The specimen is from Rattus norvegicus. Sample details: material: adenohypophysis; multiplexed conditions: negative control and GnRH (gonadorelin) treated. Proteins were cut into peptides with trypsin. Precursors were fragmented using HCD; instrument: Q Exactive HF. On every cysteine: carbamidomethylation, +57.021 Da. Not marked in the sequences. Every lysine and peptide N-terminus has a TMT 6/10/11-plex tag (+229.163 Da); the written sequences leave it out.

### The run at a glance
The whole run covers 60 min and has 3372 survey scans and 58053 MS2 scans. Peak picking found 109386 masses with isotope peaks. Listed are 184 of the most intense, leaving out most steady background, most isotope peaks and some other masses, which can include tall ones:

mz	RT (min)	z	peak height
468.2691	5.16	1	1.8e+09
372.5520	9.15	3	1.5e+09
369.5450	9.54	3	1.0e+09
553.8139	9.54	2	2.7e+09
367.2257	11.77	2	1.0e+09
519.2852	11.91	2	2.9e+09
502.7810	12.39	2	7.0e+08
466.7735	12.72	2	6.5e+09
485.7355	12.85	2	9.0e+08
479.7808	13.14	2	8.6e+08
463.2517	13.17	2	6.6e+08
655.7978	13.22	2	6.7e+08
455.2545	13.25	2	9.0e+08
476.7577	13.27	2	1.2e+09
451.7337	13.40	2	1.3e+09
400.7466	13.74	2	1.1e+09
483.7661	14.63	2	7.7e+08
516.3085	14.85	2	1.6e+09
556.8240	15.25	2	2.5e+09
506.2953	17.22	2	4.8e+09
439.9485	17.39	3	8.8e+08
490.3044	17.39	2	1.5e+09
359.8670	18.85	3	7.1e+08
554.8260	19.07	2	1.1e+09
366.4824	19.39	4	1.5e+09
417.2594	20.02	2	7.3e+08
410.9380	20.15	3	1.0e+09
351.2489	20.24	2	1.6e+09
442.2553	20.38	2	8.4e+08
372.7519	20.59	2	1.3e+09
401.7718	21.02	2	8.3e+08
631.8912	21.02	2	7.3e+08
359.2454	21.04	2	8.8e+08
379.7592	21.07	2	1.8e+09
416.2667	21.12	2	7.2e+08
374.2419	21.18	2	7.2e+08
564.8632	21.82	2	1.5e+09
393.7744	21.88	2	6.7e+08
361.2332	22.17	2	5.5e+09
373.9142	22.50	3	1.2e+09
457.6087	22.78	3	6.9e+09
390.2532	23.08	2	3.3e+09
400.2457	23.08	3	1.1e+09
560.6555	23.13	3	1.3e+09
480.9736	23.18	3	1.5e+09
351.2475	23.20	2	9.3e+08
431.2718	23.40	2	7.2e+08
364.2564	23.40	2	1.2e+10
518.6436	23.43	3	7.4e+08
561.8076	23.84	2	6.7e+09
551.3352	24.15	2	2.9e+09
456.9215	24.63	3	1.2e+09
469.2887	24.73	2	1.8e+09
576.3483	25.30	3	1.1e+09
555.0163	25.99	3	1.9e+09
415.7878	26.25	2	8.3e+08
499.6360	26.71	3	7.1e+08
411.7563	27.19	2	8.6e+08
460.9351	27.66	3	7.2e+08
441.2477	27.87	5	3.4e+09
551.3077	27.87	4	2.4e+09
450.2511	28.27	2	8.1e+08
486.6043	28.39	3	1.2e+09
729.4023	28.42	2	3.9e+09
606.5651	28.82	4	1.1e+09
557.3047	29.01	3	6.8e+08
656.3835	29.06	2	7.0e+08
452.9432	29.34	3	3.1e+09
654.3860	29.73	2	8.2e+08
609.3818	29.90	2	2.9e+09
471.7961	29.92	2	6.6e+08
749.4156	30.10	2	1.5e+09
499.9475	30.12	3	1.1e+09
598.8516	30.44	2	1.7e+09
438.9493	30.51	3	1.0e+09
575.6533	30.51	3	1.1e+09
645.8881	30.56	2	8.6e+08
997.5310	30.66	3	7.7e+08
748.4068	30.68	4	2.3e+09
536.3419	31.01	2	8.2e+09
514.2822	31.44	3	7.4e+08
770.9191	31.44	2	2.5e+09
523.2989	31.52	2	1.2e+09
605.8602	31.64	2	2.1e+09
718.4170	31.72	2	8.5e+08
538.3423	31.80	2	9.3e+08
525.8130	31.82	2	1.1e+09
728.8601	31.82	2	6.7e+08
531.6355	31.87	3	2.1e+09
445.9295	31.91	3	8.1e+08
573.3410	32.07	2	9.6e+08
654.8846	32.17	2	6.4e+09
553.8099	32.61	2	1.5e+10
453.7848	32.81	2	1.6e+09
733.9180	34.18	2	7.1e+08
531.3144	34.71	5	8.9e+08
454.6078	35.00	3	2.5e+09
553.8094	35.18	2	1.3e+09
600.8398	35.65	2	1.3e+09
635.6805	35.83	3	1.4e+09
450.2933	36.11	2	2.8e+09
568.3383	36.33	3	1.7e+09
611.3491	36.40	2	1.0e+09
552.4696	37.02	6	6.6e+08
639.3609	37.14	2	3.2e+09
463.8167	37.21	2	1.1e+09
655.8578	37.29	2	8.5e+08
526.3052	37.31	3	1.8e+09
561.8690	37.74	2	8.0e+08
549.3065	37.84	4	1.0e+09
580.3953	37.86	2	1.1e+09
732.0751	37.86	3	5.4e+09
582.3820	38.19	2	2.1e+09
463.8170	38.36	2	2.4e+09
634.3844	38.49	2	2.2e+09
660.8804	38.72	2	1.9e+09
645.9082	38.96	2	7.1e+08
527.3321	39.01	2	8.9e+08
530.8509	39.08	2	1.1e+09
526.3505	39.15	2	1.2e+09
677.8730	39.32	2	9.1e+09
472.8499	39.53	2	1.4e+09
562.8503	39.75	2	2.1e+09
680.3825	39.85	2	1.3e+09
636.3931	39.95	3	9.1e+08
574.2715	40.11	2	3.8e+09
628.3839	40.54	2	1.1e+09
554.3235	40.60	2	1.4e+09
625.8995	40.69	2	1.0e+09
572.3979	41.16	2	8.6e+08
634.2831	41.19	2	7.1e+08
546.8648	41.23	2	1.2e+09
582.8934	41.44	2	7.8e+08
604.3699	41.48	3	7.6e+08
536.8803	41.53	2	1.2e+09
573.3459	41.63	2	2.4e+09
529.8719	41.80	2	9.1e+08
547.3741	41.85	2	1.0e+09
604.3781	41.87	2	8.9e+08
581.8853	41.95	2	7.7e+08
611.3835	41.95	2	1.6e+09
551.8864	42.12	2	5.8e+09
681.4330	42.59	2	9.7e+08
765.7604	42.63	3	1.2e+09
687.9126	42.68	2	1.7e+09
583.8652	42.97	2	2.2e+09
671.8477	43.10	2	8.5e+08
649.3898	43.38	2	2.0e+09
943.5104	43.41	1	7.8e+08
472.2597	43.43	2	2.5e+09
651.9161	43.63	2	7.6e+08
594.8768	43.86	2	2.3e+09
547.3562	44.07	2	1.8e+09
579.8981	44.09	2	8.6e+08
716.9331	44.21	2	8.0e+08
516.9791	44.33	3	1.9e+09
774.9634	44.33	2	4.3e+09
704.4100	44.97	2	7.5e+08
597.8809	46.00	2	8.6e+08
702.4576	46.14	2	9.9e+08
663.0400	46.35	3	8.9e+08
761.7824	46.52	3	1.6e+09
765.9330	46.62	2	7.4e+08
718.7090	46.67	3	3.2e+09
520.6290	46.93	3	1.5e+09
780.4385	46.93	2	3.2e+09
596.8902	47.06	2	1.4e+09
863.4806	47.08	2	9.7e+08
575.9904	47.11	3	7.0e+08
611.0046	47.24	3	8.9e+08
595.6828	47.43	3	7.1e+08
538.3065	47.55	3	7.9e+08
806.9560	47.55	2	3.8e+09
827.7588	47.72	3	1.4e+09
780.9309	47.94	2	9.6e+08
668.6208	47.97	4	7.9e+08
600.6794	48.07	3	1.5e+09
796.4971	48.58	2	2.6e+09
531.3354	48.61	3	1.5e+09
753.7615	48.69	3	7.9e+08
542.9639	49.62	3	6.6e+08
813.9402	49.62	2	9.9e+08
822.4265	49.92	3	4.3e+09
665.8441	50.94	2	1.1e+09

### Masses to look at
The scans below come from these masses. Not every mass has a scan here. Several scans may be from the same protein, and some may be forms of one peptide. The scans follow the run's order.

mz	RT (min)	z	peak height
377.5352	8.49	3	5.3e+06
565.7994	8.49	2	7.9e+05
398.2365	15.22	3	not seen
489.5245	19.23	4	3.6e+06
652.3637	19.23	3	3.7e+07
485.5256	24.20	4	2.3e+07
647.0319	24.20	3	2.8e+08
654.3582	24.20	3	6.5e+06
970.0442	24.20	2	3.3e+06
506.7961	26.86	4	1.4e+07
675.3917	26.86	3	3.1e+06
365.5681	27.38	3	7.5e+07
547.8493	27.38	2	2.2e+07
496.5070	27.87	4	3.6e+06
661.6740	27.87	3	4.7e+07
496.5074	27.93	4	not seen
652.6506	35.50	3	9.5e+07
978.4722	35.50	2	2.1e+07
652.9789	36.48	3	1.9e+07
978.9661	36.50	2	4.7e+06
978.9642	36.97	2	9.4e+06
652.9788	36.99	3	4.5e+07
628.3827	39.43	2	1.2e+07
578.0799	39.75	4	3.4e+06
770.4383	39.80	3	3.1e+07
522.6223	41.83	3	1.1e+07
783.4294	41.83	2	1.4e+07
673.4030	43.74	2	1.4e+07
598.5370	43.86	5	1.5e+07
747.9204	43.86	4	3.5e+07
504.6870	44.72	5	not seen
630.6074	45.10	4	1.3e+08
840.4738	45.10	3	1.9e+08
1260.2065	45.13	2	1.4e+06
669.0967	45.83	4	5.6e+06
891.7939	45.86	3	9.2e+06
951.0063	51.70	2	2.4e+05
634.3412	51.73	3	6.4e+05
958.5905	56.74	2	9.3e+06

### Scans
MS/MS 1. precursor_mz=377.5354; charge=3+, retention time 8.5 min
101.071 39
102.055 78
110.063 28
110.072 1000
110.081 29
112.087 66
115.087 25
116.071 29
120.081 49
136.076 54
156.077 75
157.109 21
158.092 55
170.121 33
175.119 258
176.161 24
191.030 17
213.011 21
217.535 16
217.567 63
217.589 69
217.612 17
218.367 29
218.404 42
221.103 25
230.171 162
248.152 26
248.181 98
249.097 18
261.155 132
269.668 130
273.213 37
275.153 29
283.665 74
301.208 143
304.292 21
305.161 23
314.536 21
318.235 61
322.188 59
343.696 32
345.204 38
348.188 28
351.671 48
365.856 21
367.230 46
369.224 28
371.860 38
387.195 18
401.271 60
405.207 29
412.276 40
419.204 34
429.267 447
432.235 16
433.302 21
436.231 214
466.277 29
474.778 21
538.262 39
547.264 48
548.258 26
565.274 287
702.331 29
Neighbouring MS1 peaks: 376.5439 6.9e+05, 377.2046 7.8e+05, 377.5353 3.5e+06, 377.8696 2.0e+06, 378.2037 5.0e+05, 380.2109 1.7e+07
Fragment assignments: 101.071 (imm Q), 102.055 (imm E), 110.072 (imm H), 112.087 (imm R-NH3), 120.081 (imm F), 157.109 (y1-H2O), 158.092 (y1-NH3), 175.119 (y1), 230.171 (tag ion), 273.213 (a1), 275.153 (b3-NH3++), 283.665 (b3++), 301.208 (b1), 305.161 (y2-NH3), 322.188 (y2), 348.188 (b4++), 351.671 (y5++), 371.860 (parent-NH3+++), 401.271 (a2), 405.207 (b5++), 419.204 (y3-NH3), 429.267 (b2), 436.231 (y3), 547.264 (y4-H2O), 565.274 (y4), 702.331 (y5)
Suggested sequence: AQHENFR (0.99)

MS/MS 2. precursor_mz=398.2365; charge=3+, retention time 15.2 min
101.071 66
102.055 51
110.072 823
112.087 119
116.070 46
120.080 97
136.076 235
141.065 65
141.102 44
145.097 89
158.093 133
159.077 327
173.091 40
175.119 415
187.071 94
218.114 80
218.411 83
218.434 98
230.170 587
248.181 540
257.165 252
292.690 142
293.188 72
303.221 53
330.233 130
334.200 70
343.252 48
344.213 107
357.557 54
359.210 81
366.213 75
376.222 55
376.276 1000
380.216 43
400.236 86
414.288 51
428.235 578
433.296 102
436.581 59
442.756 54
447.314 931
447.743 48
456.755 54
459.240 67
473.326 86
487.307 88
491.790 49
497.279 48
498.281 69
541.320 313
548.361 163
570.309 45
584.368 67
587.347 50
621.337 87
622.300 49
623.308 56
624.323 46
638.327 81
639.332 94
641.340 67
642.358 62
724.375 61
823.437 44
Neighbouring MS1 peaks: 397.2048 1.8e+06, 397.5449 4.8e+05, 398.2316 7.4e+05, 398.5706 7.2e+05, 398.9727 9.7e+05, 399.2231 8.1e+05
Fragment assignments: -
Suggested sequence: unknown

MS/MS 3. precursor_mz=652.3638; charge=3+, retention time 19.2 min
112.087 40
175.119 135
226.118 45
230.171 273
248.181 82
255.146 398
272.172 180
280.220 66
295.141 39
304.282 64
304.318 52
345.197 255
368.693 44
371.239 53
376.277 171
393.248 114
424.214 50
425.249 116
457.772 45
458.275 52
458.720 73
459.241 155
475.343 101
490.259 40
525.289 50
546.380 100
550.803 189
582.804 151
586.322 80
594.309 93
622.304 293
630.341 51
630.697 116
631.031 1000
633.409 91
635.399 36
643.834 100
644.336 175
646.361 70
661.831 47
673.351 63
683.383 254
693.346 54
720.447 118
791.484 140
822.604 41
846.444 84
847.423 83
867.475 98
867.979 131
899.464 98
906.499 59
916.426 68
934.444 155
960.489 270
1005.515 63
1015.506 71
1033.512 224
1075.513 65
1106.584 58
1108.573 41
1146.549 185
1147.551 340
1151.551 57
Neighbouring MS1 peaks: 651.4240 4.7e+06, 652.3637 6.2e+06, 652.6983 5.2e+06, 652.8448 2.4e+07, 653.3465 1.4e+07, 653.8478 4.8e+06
Fragment assignments: 230.171 (tag ion), 376.277 (y1), 425.249 (b3++), 475.343 (y2), 525.289 (b5++), 546.380 (y3), 582.804 (b6++), 631.031 (parent-CH4SO+++), 633.409 (y4), 646.361 (parent-H2O+++), 661.831 (b8++), 720.447 (y5), 791.484 (y6), 906.499 (y7), 1106.584 (y9), 1147.551 (b6-NH3)
Suggested sequence: KM(ox)DEADASSAVK (0.99)
Probable second peptide in the scan: DNYPQSVPR [z=2] - 175.119 (y1), 272.172 (y2), 371.239 (y3), 458.275 (y4), 459.241 (b2), 622.304 (b3), 683.383 (y6), 846.444 (y7), 934.444 (b6), 960.489 (y8), 1033.512 (b7)

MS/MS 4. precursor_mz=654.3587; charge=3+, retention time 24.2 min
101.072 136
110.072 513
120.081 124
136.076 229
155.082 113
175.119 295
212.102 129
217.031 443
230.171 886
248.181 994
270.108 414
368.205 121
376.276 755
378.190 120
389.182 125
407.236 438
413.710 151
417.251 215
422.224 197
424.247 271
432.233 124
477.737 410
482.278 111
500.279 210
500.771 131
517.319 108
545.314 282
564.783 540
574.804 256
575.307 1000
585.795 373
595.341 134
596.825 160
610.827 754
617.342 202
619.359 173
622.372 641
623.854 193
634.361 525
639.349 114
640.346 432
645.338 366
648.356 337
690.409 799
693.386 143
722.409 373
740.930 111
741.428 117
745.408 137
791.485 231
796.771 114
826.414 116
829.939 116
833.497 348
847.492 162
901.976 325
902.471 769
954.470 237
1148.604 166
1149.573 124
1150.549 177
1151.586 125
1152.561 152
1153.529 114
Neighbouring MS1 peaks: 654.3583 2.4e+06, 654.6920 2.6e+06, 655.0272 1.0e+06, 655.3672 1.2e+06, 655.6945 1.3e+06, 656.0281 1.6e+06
Fragment assignments: -
Suggested sequence: no confident match

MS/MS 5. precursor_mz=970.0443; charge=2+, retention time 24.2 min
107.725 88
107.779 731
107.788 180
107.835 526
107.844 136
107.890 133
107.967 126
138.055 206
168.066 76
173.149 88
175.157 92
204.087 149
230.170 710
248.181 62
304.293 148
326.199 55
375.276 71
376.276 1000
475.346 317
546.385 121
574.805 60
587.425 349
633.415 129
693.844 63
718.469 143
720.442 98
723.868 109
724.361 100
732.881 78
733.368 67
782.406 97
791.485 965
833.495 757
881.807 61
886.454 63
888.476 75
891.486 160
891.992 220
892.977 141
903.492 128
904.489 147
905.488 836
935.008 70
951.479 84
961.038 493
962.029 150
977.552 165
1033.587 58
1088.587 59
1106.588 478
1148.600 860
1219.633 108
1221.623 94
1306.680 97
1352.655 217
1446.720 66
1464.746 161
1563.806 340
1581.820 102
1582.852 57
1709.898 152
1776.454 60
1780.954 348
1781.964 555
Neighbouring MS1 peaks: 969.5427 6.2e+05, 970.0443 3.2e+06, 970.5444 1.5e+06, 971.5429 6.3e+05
Relative to scan 3, the neutral mass is about 16.00 Da lighter. Recurring here: that scan's y1, y2, y3, y4, y5, y6 and y9. Moved by the same mass, divided by the ion's charge: that scan's b6++ to 574.805.
Fragment assignments: 230.170 (tag ion), 376.276 (y1), 475.346 (y2), 546.385 (y3), 574.805 (b6++), 587.425 (b1), 633.415 (y4), 718.469 (b2), 720.442 (y5), 723.868 (b10-H2O++), 724.361 (b10-NH3++), 732.881 (b10++), 782.406 (b11++), 791.485 (y6), 833.495 (b3), 961.038 (parent-H2O++), 977.552 (y8), 1033.587 (b5), 1088.587 (y9-H2O), 1106.588 (y9), 1148.600 (b6), 1219.633 (b7), 1221.623 (y10), 1306.680 (b8), 1352.655 (y11), 1446.720 (b10-H2O), 1464.746 (b10), 1563.806 (b11)
Suggested sequence: KMDEADASSAVK (0.99)

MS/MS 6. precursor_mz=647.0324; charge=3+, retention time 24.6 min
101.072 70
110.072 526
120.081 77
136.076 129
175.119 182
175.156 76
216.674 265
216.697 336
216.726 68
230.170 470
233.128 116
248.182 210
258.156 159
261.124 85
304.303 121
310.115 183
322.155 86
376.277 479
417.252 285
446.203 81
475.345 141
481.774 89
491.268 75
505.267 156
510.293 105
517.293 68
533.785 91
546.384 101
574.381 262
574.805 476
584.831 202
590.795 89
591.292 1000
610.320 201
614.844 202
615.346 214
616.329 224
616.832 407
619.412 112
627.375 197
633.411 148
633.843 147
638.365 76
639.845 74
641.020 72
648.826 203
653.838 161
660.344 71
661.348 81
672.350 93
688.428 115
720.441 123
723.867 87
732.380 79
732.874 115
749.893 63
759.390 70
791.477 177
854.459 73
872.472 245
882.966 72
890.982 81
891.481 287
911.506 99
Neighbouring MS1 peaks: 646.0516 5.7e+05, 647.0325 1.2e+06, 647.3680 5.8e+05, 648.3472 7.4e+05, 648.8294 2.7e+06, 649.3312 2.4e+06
Same neutral mass as scan 5, in a different charge state and at about the same time. The peaks in common include that scan's b6++, b10++, y1, y2, y3, y4, y5 and y6.
Fragment assignments: 230.170 (tag ion), 376.277 (y1), 417.252 (b3++), 475.345 (y2), 481.774 (b4++), 517.293 (b5++), 546.384 (y3), 574.805 (b6++), 610.320 (b7++), 633.411 (y4), 641.020 (parent-H2O+++), 653.838 (b8++), 720.441 (y5), 723.867 (b10-H2O++), 732.874 (b10++), 791.477 (y6)
Suggested sequence: KMDEADASSAVK (0.99)

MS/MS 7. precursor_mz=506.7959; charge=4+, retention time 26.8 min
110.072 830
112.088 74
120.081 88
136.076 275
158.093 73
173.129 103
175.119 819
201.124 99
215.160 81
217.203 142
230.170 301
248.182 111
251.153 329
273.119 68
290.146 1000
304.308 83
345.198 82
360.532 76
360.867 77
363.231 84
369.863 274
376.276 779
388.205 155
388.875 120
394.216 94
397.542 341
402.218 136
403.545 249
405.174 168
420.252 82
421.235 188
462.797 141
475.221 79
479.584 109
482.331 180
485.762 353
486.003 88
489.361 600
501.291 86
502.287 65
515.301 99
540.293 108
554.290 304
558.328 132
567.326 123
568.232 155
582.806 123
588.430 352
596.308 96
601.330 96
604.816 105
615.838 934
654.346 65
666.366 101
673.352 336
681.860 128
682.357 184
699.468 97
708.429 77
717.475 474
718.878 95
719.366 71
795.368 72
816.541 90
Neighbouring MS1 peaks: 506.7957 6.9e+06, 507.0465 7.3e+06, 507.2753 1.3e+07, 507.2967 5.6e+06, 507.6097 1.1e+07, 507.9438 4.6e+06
Fragment assignments: 110.072 (imm H), 112.088 (imm R-NH3), 173.129 (internal TV-CO), 201.124 (internal TV), 230.170 (tag ion), 251.153 (b2++), 369.863 (b8+++), 376.276 (y1), 403.545 (b9+++), 421.235 (b6++), 479.584 (b11+++), 485.762 (b7++), 489.361 (y2), 501.291 (b2), 502.287 (parent-H2O++++), 554.290 (b8++), 588.430 (y3), 596.308 (b9-NH3++), 604.816 (b9++), 654.346 (b10++), 699.468 (y4-H2O), 717.475 (y4), 718.878 (b11++), 816.541 (y5)
Suggested sequence: RDPSVGEHTVEVLK (0.99)

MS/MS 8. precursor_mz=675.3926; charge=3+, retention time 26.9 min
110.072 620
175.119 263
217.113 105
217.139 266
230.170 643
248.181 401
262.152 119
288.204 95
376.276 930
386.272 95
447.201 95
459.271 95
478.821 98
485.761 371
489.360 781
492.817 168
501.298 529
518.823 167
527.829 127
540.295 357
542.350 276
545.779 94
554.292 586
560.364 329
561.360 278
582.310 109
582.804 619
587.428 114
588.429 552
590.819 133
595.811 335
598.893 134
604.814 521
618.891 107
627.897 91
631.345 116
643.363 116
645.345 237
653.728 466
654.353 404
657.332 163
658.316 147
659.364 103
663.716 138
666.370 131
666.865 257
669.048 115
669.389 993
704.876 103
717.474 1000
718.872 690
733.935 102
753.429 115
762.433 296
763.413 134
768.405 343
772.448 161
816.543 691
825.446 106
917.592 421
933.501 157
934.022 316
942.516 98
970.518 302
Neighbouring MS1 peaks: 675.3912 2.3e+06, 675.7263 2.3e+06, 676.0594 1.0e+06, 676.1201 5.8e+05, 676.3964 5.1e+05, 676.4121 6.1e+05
The same neutral mass as scan 7, in a different charge state and at about the same time. Recurring here: that scan's b9++, b10++, b11++, y1, y2, y3, y4 and y5.
Fragment assignments: 110.072 (imm H), 230.170 (tag ion), 376.276 (y1), 386.272 (b1), 485.761 (b7++), 489.360 (y2), 501.298 (b2), 518.823 (y7-H2O++), 527.829 (y7++), 545.779 (b8-NH3++), 554.292 (b8++), 588.429 (y3), 595.811 (b9-H2O++), 604.814 (b9++), 645.345 (b10-H2O++), 654.353 (b10++), 669.389 (parent-H2O+++), 717.474 (y4), 718.872 (b11++), 753.429 (y12-H2O++), 762.433 (y12++), 768.405 (b12++), 816.543 (y5), 917.592 (y6), 942.516 (a7), 970.518 (b7)
Suggested sequence: RDPSVGEHTVEVLK (0.99)

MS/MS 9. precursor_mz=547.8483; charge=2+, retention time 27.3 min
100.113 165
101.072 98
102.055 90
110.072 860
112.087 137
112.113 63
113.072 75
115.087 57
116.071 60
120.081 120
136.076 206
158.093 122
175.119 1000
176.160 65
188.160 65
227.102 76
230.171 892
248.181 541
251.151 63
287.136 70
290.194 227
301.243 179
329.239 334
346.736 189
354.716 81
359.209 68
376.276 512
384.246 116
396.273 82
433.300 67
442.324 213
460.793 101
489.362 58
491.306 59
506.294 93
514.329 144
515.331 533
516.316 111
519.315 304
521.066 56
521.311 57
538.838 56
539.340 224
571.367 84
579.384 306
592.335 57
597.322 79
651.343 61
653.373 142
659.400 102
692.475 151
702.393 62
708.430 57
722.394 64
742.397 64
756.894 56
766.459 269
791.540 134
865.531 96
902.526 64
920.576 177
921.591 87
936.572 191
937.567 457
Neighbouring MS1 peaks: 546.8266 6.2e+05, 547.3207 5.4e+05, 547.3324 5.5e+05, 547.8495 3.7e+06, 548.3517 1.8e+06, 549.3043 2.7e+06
Fragment assignments: 102.055 (imm E), 110.072 (imm H), 112.087 (imm R-NH3), 158.093 (y1-NH3), 175.119 (y1), 230.171 (tag ion), 251.151 (internal IH), 287.136 (y2-NH3), 301.243 (a1), 329.239 (b1), 346.736 (b4++), 396.273 (b5++), 442.324 (b2), 460.793 (b6++), 516.316 (y4), 538.838 (parent-H2O++), 539.340 (parent-NH3++), 579.384 (b3), 653.373 (y5), 692.475 (b4), 766.459 (y6), 791.540 (b5), 920.576 (b6)
Suggested sequence: VIHLVER (0.99)

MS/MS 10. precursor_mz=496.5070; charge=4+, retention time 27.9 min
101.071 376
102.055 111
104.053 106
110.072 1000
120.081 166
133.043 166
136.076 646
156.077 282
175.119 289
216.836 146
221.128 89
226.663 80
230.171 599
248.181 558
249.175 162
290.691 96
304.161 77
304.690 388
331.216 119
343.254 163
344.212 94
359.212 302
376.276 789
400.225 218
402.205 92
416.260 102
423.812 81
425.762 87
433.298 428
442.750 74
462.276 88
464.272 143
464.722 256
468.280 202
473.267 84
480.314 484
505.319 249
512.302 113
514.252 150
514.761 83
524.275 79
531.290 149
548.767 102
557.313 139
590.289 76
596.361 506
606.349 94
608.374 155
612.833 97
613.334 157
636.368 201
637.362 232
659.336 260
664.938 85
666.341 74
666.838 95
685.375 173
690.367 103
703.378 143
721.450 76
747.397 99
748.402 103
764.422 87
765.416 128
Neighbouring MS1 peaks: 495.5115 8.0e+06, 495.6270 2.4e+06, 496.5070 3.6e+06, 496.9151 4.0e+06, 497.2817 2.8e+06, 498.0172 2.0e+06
Fragment assignments: 102.055 (imm E), 110.072 (imm H), 133.043 (imm C(cam)), 136.076 (imm Y), 230.171 (tag ion), 331.216 (a1), 359.212 (b1), 376.276 (y1), 433.298 (y2), 464.722 (b6++), 468.280 (a2), 514.252 (b7++), 596.361 (y3), 659.336 (b3)
Suggested sequence: EHYPN(deam)GVCTVYGK (0.95)

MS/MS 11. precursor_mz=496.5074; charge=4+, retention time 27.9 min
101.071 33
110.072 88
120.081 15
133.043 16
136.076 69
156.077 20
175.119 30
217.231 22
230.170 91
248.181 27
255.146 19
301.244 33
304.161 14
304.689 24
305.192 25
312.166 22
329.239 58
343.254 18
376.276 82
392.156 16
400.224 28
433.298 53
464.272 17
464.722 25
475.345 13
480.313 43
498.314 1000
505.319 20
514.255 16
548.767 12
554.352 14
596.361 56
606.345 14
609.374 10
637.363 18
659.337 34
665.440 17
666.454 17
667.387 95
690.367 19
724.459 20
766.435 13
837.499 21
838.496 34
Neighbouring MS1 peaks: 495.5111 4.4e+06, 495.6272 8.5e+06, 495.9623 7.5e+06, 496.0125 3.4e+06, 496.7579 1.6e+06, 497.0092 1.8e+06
The same precursor as scan 10 and at about the same time. The peaks in common include scan 10's b3, b6++, b7++, y1, y2 and y3.
Fragment assignments: 110.072 (imm H), 133.043 (imm C(cam)), 136.076 (imm Y), 230.170 (tag ion), 376.276 (y1), 433.298 (y2), 464.722 (b6++), 514.255 (b7++), 596.361 (y3), 659.337 (b3)
Suggested sequence: EHYPN(deam)GVCTVYGK (0.80) or anything else (0.20)

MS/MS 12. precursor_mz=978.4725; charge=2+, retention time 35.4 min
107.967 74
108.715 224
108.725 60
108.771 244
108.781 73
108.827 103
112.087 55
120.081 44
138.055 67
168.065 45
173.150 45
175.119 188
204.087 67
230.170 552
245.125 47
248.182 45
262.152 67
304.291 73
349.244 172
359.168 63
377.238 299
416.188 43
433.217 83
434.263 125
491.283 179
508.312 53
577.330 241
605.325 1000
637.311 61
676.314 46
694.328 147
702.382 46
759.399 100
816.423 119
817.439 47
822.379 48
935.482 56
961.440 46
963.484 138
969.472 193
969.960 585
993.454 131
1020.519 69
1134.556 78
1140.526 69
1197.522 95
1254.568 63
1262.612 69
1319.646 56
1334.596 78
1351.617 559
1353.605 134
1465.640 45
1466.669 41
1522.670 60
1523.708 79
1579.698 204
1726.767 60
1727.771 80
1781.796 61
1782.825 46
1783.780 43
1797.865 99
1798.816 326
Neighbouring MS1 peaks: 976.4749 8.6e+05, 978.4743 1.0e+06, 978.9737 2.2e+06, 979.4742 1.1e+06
Fragment assignments: 112.087 (imm R-NH3), 120.081 (imm F), 175.119 (y1), 230.170 (tag ion), 245.125 (y2-NH3), 262.152 (y2), 349.244 (a1), 359.168 (y3-NH3), 377.238 (b1), 416.188 (y4-NH3), 433.217 (y4), 434.263 (b2), 491.283 (b3), 577.330 (a4), 605.325 (b4), 637.311 (y6), 676.314 (y14++), 694.328 (y7), 702.382 (b5), 759.399 (b6), 816.423 (b7), 822.379 (y8), 963.484 (b8), 969.472 (parent-H2O++), 969.960 (parent-NH3++), 993.454 (y10), 1020.519 (b9), 1134.556 (b10), 1140.526 (y11), 1197.522 (y12), 1254.568 (y13), 1262.612 (b11), 1319.646 (b12), 1334.596 (y14-NH3), 1351.617 (y14), 1465.640 (y15), 1522.670 (y16), 1523.708 (b14), 1579.698 (y17), 1781.796 (b17)
Suggested sequence: FGGNPGGFGNQGGFGNSR (0.99)

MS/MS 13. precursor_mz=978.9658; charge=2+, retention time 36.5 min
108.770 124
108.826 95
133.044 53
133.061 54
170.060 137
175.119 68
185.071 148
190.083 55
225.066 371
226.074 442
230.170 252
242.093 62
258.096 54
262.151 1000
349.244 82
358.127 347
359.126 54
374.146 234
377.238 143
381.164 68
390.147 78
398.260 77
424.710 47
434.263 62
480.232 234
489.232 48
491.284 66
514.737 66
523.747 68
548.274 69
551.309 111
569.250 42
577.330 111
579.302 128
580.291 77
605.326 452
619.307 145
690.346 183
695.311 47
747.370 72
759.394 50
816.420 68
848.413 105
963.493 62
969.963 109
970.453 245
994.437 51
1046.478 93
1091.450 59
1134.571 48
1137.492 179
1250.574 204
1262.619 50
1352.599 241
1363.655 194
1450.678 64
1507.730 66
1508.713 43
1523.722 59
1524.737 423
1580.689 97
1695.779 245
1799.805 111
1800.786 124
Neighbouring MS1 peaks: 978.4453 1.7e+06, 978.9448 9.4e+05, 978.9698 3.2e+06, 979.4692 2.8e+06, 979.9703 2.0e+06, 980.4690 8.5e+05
Against scan 12, this peptide measures about 0.99 Da heavier. Recurring here: scan 12's b6, b7, b8, b10, b11, b14, y1 and y2. Moved by the same mass: that scan's y7 to 695.311, y10 to 994.437, y14 to 1352.599, y17 to 1580.689.
Fragment assignments: 175.119 (y1), 230.170 (tag ion), 262.151 (y2), 349.244 (a1), 377.238 (b1), 434.263 (b2), 491.284 (b3), 577.330 (a4), 605.326 (b4), 695.311 (y7), 759.394 (b6), 816.420 (b7), 963.493 (b8), 969.963 (parent-H2O++), 970.453 (parent-NH3++), 994.437 (y10), 1134.571 (b10), 1262.619 (b11), 1352.599 (y14), 1523.722 (b14), 1580.689 (y17), 1695.779 (b16)
Suggested sequence: FGGNPGGFGNQGGFGN(deam)SR (0.99)

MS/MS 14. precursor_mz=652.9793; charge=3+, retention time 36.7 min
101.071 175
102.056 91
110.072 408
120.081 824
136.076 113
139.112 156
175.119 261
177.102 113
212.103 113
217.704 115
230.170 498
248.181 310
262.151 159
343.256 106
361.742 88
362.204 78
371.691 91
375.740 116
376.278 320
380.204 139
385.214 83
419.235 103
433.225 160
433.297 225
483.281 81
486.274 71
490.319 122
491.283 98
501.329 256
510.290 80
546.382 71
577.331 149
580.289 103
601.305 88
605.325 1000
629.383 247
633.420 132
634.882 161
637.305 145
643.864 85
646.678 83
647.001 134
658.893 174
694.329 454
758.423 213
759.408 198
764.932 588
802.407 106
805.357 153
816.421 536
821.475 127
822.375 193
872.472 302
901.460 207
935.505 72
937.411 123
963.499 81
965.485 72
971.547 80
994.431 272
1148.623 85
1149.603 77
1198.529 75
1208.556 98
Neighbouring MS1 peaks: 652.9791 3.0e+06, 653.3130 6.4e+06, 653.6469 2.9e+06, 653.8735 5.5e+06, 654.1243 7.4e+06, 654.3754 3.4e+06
The same neutral mass as scan 13, in a different charge state and at about the same time. A modification may sit on another residue here, which would move the fragments between the two sites. The peaks in common include that scan's b3, b4, b6, b7, b8, y1, y2 and y10.
Fragment assignments: 101.071 (imm Q), 120.081 (imm F), 175.119 (y1), 212.103 (internal PGG), 230.170 (tag ion), 262.151 (y2), 491.283 (b3), 577.331 (a4), 580.289 (y5), 605.325 (b4), 637.305 (y6), 694.329 (y7), 759.408 (b6), 805.357 (y8-NH3), 816.421 (b7), 822.375 (y8), 937.411 (y9), 963.499 (b8), 994.431 (y10), 1198.529 (y12)
Suggested sequence: FGGNPGGFGN(deam)QGGFGNSR (0.98)

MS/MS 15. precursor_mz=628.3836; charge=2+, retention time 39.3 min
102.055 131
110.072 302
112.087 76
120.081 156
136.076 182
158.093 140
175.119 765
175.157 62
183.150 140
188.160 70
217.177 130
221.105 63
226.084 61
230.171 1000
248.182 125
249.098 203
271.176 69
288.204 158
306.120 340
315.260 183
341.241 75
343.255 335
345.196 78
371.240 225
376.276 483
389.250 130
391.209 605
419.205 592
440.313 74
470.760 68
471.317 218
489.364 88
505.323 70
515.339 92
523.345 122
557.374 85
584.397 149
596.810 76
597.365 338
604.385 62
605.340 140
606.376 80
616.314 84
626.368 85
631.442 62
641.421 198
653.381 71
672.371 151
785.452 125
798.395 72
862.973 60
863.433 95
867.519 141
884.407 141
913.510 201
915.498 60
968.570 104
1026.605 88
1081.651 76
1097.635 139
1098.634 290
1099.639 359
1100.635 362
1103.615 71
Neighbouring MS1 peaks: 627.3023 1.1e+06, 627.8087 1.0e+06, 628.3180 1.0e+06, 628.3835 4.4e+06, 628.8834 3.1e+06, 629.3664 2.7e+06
Fragment assignments: 102.055 (imm E), 112.087 (imm R-NH3), 158.093 (y1-NH3), 175.119 (y1), 230.171 (tag ion), 271.176 (y2-NH3), 288.204 (y2), 315.260 (a1), 343.255 (b1), 371.240 (y3-H2O), 389.250 (y3), 471.317 (b2), 584.397 (b3), 641.421 (b4), 672.371 (y6), 785.452 (y7), 867.519 (b6), 913.510 (y8), 968.570 (b7), 1081.651 (b8)
Suggested sequence: LQLGPETLR (0.99)

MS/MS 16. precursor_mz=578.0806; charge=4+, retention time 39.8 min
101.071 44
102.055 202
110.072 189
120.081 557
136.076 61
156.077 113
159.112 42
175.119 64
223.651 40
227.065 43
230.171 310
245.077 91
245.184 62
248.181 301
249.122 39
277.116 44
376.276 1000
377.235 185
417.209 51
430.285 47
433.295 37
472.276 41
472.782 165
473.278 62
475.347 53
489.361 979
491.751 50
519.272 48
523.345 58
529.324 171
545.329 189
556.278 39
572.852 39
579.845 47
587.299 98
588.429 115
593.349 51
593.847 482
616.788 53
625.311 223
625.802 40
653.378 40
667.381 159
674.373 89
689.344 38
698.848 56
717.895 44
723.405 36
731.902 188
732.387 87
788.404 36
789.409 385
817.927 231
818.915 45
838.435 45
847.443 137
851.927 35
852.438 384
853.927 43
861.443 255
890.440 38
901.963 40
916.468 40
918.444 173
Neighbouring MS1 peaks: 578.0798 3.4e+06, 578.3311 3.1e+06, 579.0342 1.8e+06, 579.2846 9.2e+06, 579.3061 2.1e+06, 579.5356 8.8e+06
Fragment assignments: 101.071 (imm Q), 102.055 (imm E), 120.081 (imm F), 227.065 (internal ED-H2O), 230.171 (tag ion), 245.077 (internal ED), 245.184 (y2++), 249.122 (internal EF-CO), 277.116 (internal EF), 376.276 (y1), 472.276 (b2), 472.782 (b4++), 489.361 (y2), 529.324 (b5++), 587.299 (b3), 588.429 (y3), 593.847 (b6++), 667.381 (b7++), 674.373 (y10-H2O++), 731.902 (b8++), 789.409 (b9++), 817.927 (b10++), 852.438 (b11-H2O++), 861.443 (b11++)
Suggested sequence: NQDKLEFEDGSVLK (0.99)

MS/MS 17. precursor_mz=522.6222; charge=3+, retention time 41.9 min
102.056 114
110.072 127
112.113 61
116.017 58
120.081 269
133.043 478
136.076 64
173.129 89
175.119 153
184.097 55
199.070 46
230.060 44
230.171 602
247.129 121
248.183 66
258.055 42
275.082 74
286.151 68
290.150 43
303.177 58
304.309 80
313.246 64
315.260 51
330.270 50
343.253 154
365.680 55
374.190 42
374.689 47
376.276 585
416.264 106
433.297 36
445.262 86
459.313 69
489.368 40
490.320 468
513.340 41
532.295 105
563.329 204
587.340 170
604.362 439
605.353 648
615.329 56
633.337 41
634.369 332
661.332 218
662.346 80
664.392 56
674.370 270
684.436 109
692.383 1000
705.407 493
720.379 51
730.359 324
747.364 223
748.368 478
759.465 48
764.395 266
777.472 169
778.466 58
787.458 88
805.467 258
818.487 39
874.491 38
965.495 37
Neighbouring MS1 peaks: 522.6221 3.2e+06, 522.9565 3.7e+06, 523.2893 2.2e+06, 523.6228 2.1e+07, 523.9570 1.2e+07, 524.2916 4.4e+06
Fragment assignments: 102.056 (imm E), 120.081 (imm F), 175.119 (y1), 230.171 (tag ion), 286.151 (y2-NH3), 290.150 (internal AAF), 303.177 (y2), 416.264 (y3), 445.262 (b3), 532.295 (b4), 563.329 (y4), 633.337 (y12++), 634.369 (y5), 661.332 (b5), 705.407 (y6), 720.379 (a6), 730.359 (b6-H2O), 748.368 (b6), 818.487 (y7)
Suggested sequence: AGSSESIAAFIQR (0.99)

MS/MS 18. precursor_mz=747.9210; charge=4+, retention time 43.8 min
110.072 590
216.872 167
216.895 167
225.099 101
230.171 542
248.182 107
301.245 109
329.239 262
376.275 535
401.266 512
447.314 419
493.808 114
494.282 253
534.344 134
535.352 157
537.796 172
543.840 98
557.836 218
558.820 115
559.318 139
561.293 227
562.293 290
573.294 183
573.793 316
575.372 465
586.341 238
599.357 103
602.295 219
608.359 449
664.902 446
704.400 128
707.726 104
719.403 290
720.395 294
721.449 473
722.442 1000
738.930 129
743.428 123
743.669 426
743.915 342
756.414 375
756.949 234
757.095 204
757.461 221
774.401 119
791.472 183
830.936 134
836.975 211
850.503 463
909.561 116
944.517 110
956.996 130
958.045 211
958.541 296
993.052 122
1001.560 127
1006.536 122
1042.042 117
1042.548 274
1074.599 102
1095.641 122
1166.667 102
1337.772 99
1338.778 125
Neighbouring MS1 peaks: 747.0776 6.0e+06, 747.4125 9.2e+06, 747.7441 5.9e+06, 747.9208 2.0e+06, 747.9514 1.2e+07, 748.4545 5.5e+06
Fragment assignments: 110.072 (imm H), 225.099 (internal SH), 230.171 (tag ion), 376.275 (y1), 401.266 (b3++), 447.314 (y2), 493.808 (b5++), 494.282 (y6++), 537.796 (y7++), 557.836 (b6++), 575.372 (y3), 599.357 (b7-H2O++), 608.359 (b7++), 664.902 (b8++), 721.449 (b9++), 722.442 (y4), 743.428 (parent-H2O++++), 743.669 (parent-NH3++++), 743.915 (parent-NH3++++ iso1), 756.414 (b16+++), 774.401 (y11++), 830.936 (y12++), 836.975 (b11++), 850.503 (y5), 958.045 (b13++), 958.541 (b13++ iso1), 993.052 (b14-NH3++), 1001.560 (b14++), 1074.599 (y7)
Suggested sequence: KVDGQQTIIACIESHQFQAK (0.99)

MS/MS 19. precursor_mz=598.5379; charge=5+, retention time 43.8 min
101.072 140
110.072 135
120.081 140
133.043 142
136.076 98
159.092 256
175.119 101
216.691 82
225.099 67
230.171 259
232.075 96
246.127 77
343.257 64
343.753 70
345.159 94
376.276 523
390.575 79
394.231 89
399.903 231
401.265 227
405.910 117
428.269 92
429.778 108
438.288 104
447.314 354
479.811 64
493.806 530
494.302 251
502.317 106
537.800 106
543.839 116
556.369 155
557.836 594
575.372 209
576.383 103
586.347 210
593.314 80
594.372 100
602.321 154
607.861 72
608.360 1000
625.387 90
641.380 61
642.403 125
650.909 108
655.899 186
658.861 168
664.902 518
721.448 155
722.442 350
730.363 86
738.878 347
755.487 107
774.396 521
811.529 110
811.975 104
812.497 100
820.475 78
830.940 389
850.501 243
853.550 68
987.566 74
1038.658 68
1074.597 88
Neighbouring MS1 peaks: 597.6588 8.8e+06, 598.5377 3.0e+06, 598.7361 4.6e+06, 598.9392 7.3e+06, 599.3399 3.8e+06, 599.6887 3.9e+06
Same neutral mass as scan 18, at another charge and at about the same time. The peaks in common include scan 18's y2, y3, y4, y5, y7, y7++, y11++ and y12++.
Fragment assignments: 101.072 (imm Q), 110.072 (imm H), 120.081 (imm F), 133.043 (imm C(cam)), 225.099 (internal SH), 230.171 (tag ion), 232.075 (internal AC), 343.753 (b2++), 345.159 (internal IAC), 376.276 (y1), 401.265 (b3++), 429.778 (b4++), 447.314 (y2), 493.806 (b5++), 537.800 (y7++), 557.836 (b6++), 575.372 (y3), 593.314 (y8-H2O++), 602.321 (y8++), 608.360 (b7++), 655.899 (b8-H2O++), 658.861 (y9++), 664.902 (b8++), 721.448 (b9++), 722.442 (y4), 730.363 (y10-NH3++), 738.878 (y10++), 774.396 (y11++), 830.940 (y12++), 850.501 (y5), 987.566 (y6), 1074.597 (y7)
Suggested sequence: KVDGQQTIIACIESHQFQAK (0.99)

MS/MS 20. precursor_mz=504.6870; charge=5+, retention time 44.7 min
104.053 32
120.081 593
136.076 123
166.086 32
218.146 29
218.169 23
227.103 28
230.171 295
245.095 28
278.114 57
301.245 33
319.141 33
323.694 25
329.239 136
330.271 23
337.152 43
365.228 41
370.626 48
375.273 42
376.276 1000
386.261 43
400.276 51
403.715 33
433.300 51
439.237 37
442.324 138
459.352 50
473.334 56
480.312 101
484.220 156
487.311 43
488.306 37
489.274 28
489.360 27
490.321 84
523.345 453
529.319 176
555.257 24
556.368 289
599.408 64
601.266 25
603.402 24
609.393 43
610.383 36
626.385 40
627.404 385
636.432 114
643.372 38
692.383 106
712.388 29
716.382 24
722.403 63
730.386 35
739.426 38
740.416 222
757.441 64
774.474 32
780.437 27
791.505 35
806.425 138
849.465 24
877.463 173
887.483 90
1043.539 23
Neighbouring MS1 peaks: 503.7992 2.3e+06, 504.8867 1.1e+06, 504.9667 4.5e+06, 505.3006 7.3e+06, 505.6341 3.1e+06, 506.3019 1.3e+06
Fragment assignments: 104.053 (imm M), 230.171 (tag ion), 376.276 (y1), 480.312 (b4++), 489.274 (b2), 490.321 (y2), 599.408 (internal QLK), 601.266 (internal PM(ox)EIN), 603.402 (y3), 780.437 (b9++)
Suggested sequence: MQLKPM(ox)EINPEMLNK (0.55) or MQLKPMEINPEM(ox)LNK (0.20) or M(ox)QLKPMEINPEMLNK (0.15)

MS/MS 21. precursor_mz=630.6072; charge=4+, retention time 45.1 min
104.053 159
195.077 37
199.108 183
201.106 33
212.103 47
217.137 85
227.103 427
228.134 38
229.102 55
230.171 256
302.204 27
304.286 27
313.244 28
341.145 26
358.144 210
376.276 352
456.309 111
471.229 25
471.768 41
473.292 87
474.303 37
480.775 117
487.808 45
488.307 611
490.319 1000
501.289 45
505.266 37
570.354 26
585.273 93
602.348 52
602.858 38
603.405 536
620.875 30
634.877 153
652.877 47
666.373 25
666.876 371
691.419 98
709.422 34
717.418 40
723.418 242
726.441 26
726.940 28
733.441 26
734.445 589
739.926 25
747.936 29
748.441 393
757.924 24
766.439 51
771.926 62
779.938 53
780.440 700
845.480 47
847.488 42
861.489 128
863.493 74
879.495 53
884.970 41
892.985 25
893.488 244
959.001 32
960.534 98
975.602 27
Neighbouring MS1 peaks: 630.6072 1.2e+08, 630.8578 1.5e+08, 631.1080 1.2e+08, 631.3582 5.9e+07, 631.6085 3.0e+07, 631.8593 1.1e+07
Fragment assignments: 104.053 (imm M), 199.108 (internal PE-CO), 201.106 (internal PM-CO), 212.103 (internal NP), 227.103 (internal PE), 228.134 (internal IN), 229.102 (internal PM), 230.171 (tag ion), 302.204 (y3++), 341.145 (internal NPE), 358.144 (internal PME), 376.276 (y1), 471.229 (internal PMEI), 471.768 (y6-H2O++), 473.292 (y2-NH3), 480.775 (y6++), 488.307 (b4++), 490.319 (y2), 505.266 (b2), 585.273 (internal PMEIN), 602.348 (b6++), 603.405 (y3), 666.876 (b7++), 717.418 (y4-NH3), 723.418 (b8++), 734.445 (y4), 771.926 (b9-NH3++), 780.440 (b9++), 845.480 (y5-H2O), 863.493 (y5), 884.970 (b11-NH3++), 893.488 (b11++), 959.001 (b12++), 960.534 (y6), 975.602 (b4)
Suggested sequence: M(ox)QLKPMEINPEMLNK (0.99)

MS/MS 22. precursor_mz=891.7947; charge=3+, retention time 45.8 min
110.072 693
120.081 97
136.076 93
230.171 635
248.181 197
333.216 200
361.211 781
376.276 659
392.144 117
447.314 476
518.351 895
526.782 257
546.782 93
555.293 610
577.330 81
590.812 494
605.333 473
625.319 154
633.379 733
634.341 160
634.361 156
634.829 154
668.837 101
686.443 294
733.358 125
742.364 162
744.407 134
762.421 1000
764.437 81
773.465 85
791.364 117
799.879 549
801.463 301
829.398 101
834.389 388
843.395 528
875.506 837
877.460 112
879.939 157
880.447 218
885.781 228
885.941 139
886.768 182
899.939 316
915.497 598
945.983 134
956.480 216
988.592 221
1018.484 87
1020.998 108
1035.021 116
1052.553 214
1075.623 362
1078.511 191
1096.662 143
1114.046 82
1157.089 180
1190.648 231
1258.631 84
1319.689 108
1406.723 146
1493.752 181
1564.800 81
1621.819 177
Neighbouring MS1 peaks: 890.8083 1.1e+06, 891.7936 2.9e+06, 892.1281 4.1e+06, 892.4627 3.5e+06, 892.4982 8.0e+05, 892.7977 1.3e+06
Fragment assignments: 110.072 (imm H), 120.081 (imm F), 230.171 (tag ion), 333.216 (a1), 361.211 (b1), 376.276 (y1), 447.314 (y2), 518.351 (y3), 526.782 (b7++), 546.782 (b8-NH3++), 555.293 (b8++), 590.812 (b9++), 605.333 (b3), 625.319 (b10-H2O++), 633.379 (y4), 668.837 (b11-H2O++), 733.358 (b12-H2O++), 742.364 (b12++), 744.407 (y5-H2O), 762.421 (y5), 791.364 (b13-NH3++), 799.879 (b13++), 834.389 (b14-H2O++), 843.395 (b14++), 875.506 (y6), 879.939 (y15++), 880.447 (y15++ iso1), 885.781 (parent-H2O+++), 899.939 (b15++), 915.497 (b6), 956.480 (b16++), 988.592 (y7), 1020.998 (b17++), 1035.021 (y18++), 1052.553 (b7), 1075.623 (y8), 1078.511 (b18++), 1157.089 (y20++), 1190.648 (y9), 1319.689 (y10), 1406.723 (y11), 1493.752 (y12), 1564.800 (y13), 1621.819 (y14)
Suggested sequence: MPFPVNHGASSEDSLLQ(deam)DAAK (0.99)

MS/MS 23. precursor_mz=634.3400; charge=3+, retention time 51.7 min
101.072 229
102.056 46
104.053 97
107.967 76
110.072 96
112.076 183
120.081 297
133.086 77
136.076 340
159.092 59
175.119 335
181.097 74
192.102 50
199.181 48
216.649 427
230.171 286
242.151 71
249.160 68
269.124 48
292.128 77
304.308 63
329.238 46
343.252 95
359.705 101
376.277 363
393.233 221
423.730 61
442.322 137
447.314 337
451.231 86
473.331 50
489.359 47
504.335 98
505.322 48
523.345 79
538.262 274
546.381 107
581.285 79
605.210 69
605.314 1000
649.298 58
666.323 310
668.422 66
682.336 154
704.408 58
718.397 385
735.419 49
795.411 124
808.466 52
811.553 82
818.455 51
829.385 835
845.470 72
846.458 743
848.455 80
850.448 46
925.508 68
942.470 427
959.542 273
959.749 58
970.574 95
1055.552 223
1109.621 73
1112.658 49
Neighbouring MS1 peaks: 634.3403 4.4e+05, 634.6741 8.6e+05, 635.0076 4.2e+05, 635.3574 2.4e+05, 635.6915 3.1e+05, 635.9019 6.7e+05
Fragment assignments: 101.072 (imm Q), 102.056 (imm E), 120.081 (imm F), 136.076 (imm Y), 175.119 (y1), 230.171 (tag ion), 242.151 (internal LQ), 292.128 (internal YQ), 393.233 (b1), 451.231 (y3), 538.262 (y4), 605.314 (b3), 649.298 (y5-NH3), 666.323 (y5), 718.397 (b4), 829.385 (y6), 846.458 (b5), 942.470 (y7), 959.542 (b6), 1055.552 (y8)
Suggested sequence: YPDLQLIYQSFER (0.99)

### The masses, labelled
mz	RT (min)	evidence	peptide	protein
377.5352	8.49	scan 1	AQHENFR	Uchl1
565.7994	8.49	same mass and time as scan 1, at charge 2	AQHENFR	Uchl1
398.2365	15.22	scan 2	not assigned	-
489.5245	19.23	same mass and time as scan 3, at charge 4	KM(ox)DEADASSAVK	Tardbp
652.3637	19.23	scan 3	KM(ox)DEADASSAVK	Tardbp
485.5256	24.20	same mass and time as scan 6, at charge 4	KMDEADASSAVK	Tardbp
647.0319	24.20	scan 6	KMDEADASSAVK	Tardbp
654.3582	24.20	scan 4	not assigned	-
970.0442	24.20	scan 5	KMDEADASSAVK	Tardbp
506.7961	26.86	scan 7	RDPSVGEHTVEVLK	Amacr
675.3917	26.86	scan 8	RDPSVGEHTVEVLK	Amacr
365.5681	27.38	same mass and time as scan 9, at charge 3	VIHLVER	Bag6
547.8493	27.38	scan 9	VIHLVER	Bag6
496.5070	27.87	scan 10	EHYPN(deam)GVCTVYGK	Capza2
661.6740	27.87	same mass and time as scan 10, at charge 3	EHYPN(deam)GVCTVYGK	Capza2
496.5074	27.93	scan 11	EHYPN(deam)GVCTVYGK (uncertain)	Capza2, if the peptide is right
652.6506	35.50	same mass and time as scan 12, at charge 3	FGGNPGGFGNQGGFGNSR	Tardbp
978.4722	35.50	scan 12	FGGNPGGFGNQGGFGNSR	Tardbp
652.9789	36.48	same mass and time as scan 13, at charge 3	FGGNPGGFGNQGGFGN(deam)SR	Tardbp
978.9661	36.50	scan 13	FGGNPGGFGNQGGFGN(deam)SR	Tardbp
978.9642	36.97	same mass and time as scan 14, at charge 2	FGGNPGGFGN(deam)QGGFGNSR	Tardbp
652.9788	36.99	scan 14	FGGNPGGFGN(deam)QGGFGNSR	Tardbp
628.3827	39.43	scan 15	LQLGPETLR	Amacr
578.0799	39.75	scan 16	NQDKLEFEDGSVLK	Uchl1
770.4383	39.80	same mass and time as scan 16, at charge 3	NQDKLEFEDGSVLK	Uchl1
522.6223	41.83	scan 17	AGSSESIAAFIQR	Bag6
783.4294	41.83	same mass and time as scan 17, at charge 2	AGSSESIAAFIQR	Bag6
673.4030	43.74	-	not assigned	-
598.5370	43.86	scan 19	KVDGQQTIIACIESHQFQAK	Capza2
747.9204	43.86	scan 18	KVDGQQTIIACIESHQFQAK	Capza2
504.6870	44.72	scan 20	MQLKPM(ox)EINPEMLNK (site uncertain)	Uchl1
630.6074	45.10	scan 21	M(ox)QLKPMEINPEMLNK	Uchl1
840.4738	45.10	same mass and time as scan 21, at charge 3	M(ox)QLKPMEINPEMLNK	Uchl1
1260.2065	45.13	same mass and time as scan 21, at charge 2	M(ox)QLKPMEINPEMLNK	Uchl1
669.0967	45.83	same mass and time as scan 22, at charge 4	MPFPVNHGASSEDSLLQ(deam)DAAK	Uchl1
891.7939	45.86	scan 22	MPFPVNHGASSEDSLLQ(deam)DAAK	Uchl1
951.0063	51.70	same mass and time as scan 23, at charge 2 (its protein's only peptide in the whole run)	YPDLQLIYQSFER	Sp100 (rests on one peptide)
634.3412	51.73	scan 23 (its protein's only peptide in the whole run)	YPDLQLIYQSFER	Sp100 (rests on one peptide)
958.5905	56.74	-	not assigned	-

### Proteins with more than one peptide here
- Scans 1, 16, 20, 21 and 22: 4 peptides of Ubiquitin carboxyl-terminal hydrolase isozyme L1 (Uchl1, Q00981). These scans cover residues 1-15, 57-63, 102-115 and 179-199 of its 223 residues.
- Scans 3, 5, 6, 12, 13 and 14: 2 peptides of TAR DNA-binding protein 43 (Tardbp, A0A8I6GLU8). These scans cover residues 84-95 and 276-293 of its 414 residues.
- Scans 7, 8 and 15: 2 peptides of Alpha-methylacyl-CoA racemase (Amacr, P70473). These scans cover residues 88-96 and 342-355 of its 382 residues.
- Scans 9 and 17: 2 peptides of Large proline-rich protein BAG6 (Bag6, Q6MG49). These scans cover residues 81-87 and 734-746 of its 1146 residues.
- Scans 10, 18 and 19: 2 peptides of F-actin-capping protein subunit alpha-2 (Capza2, Q3T1K5). These scans cover residues 134-166 of its 286 residues. Scan 11 may belong here too.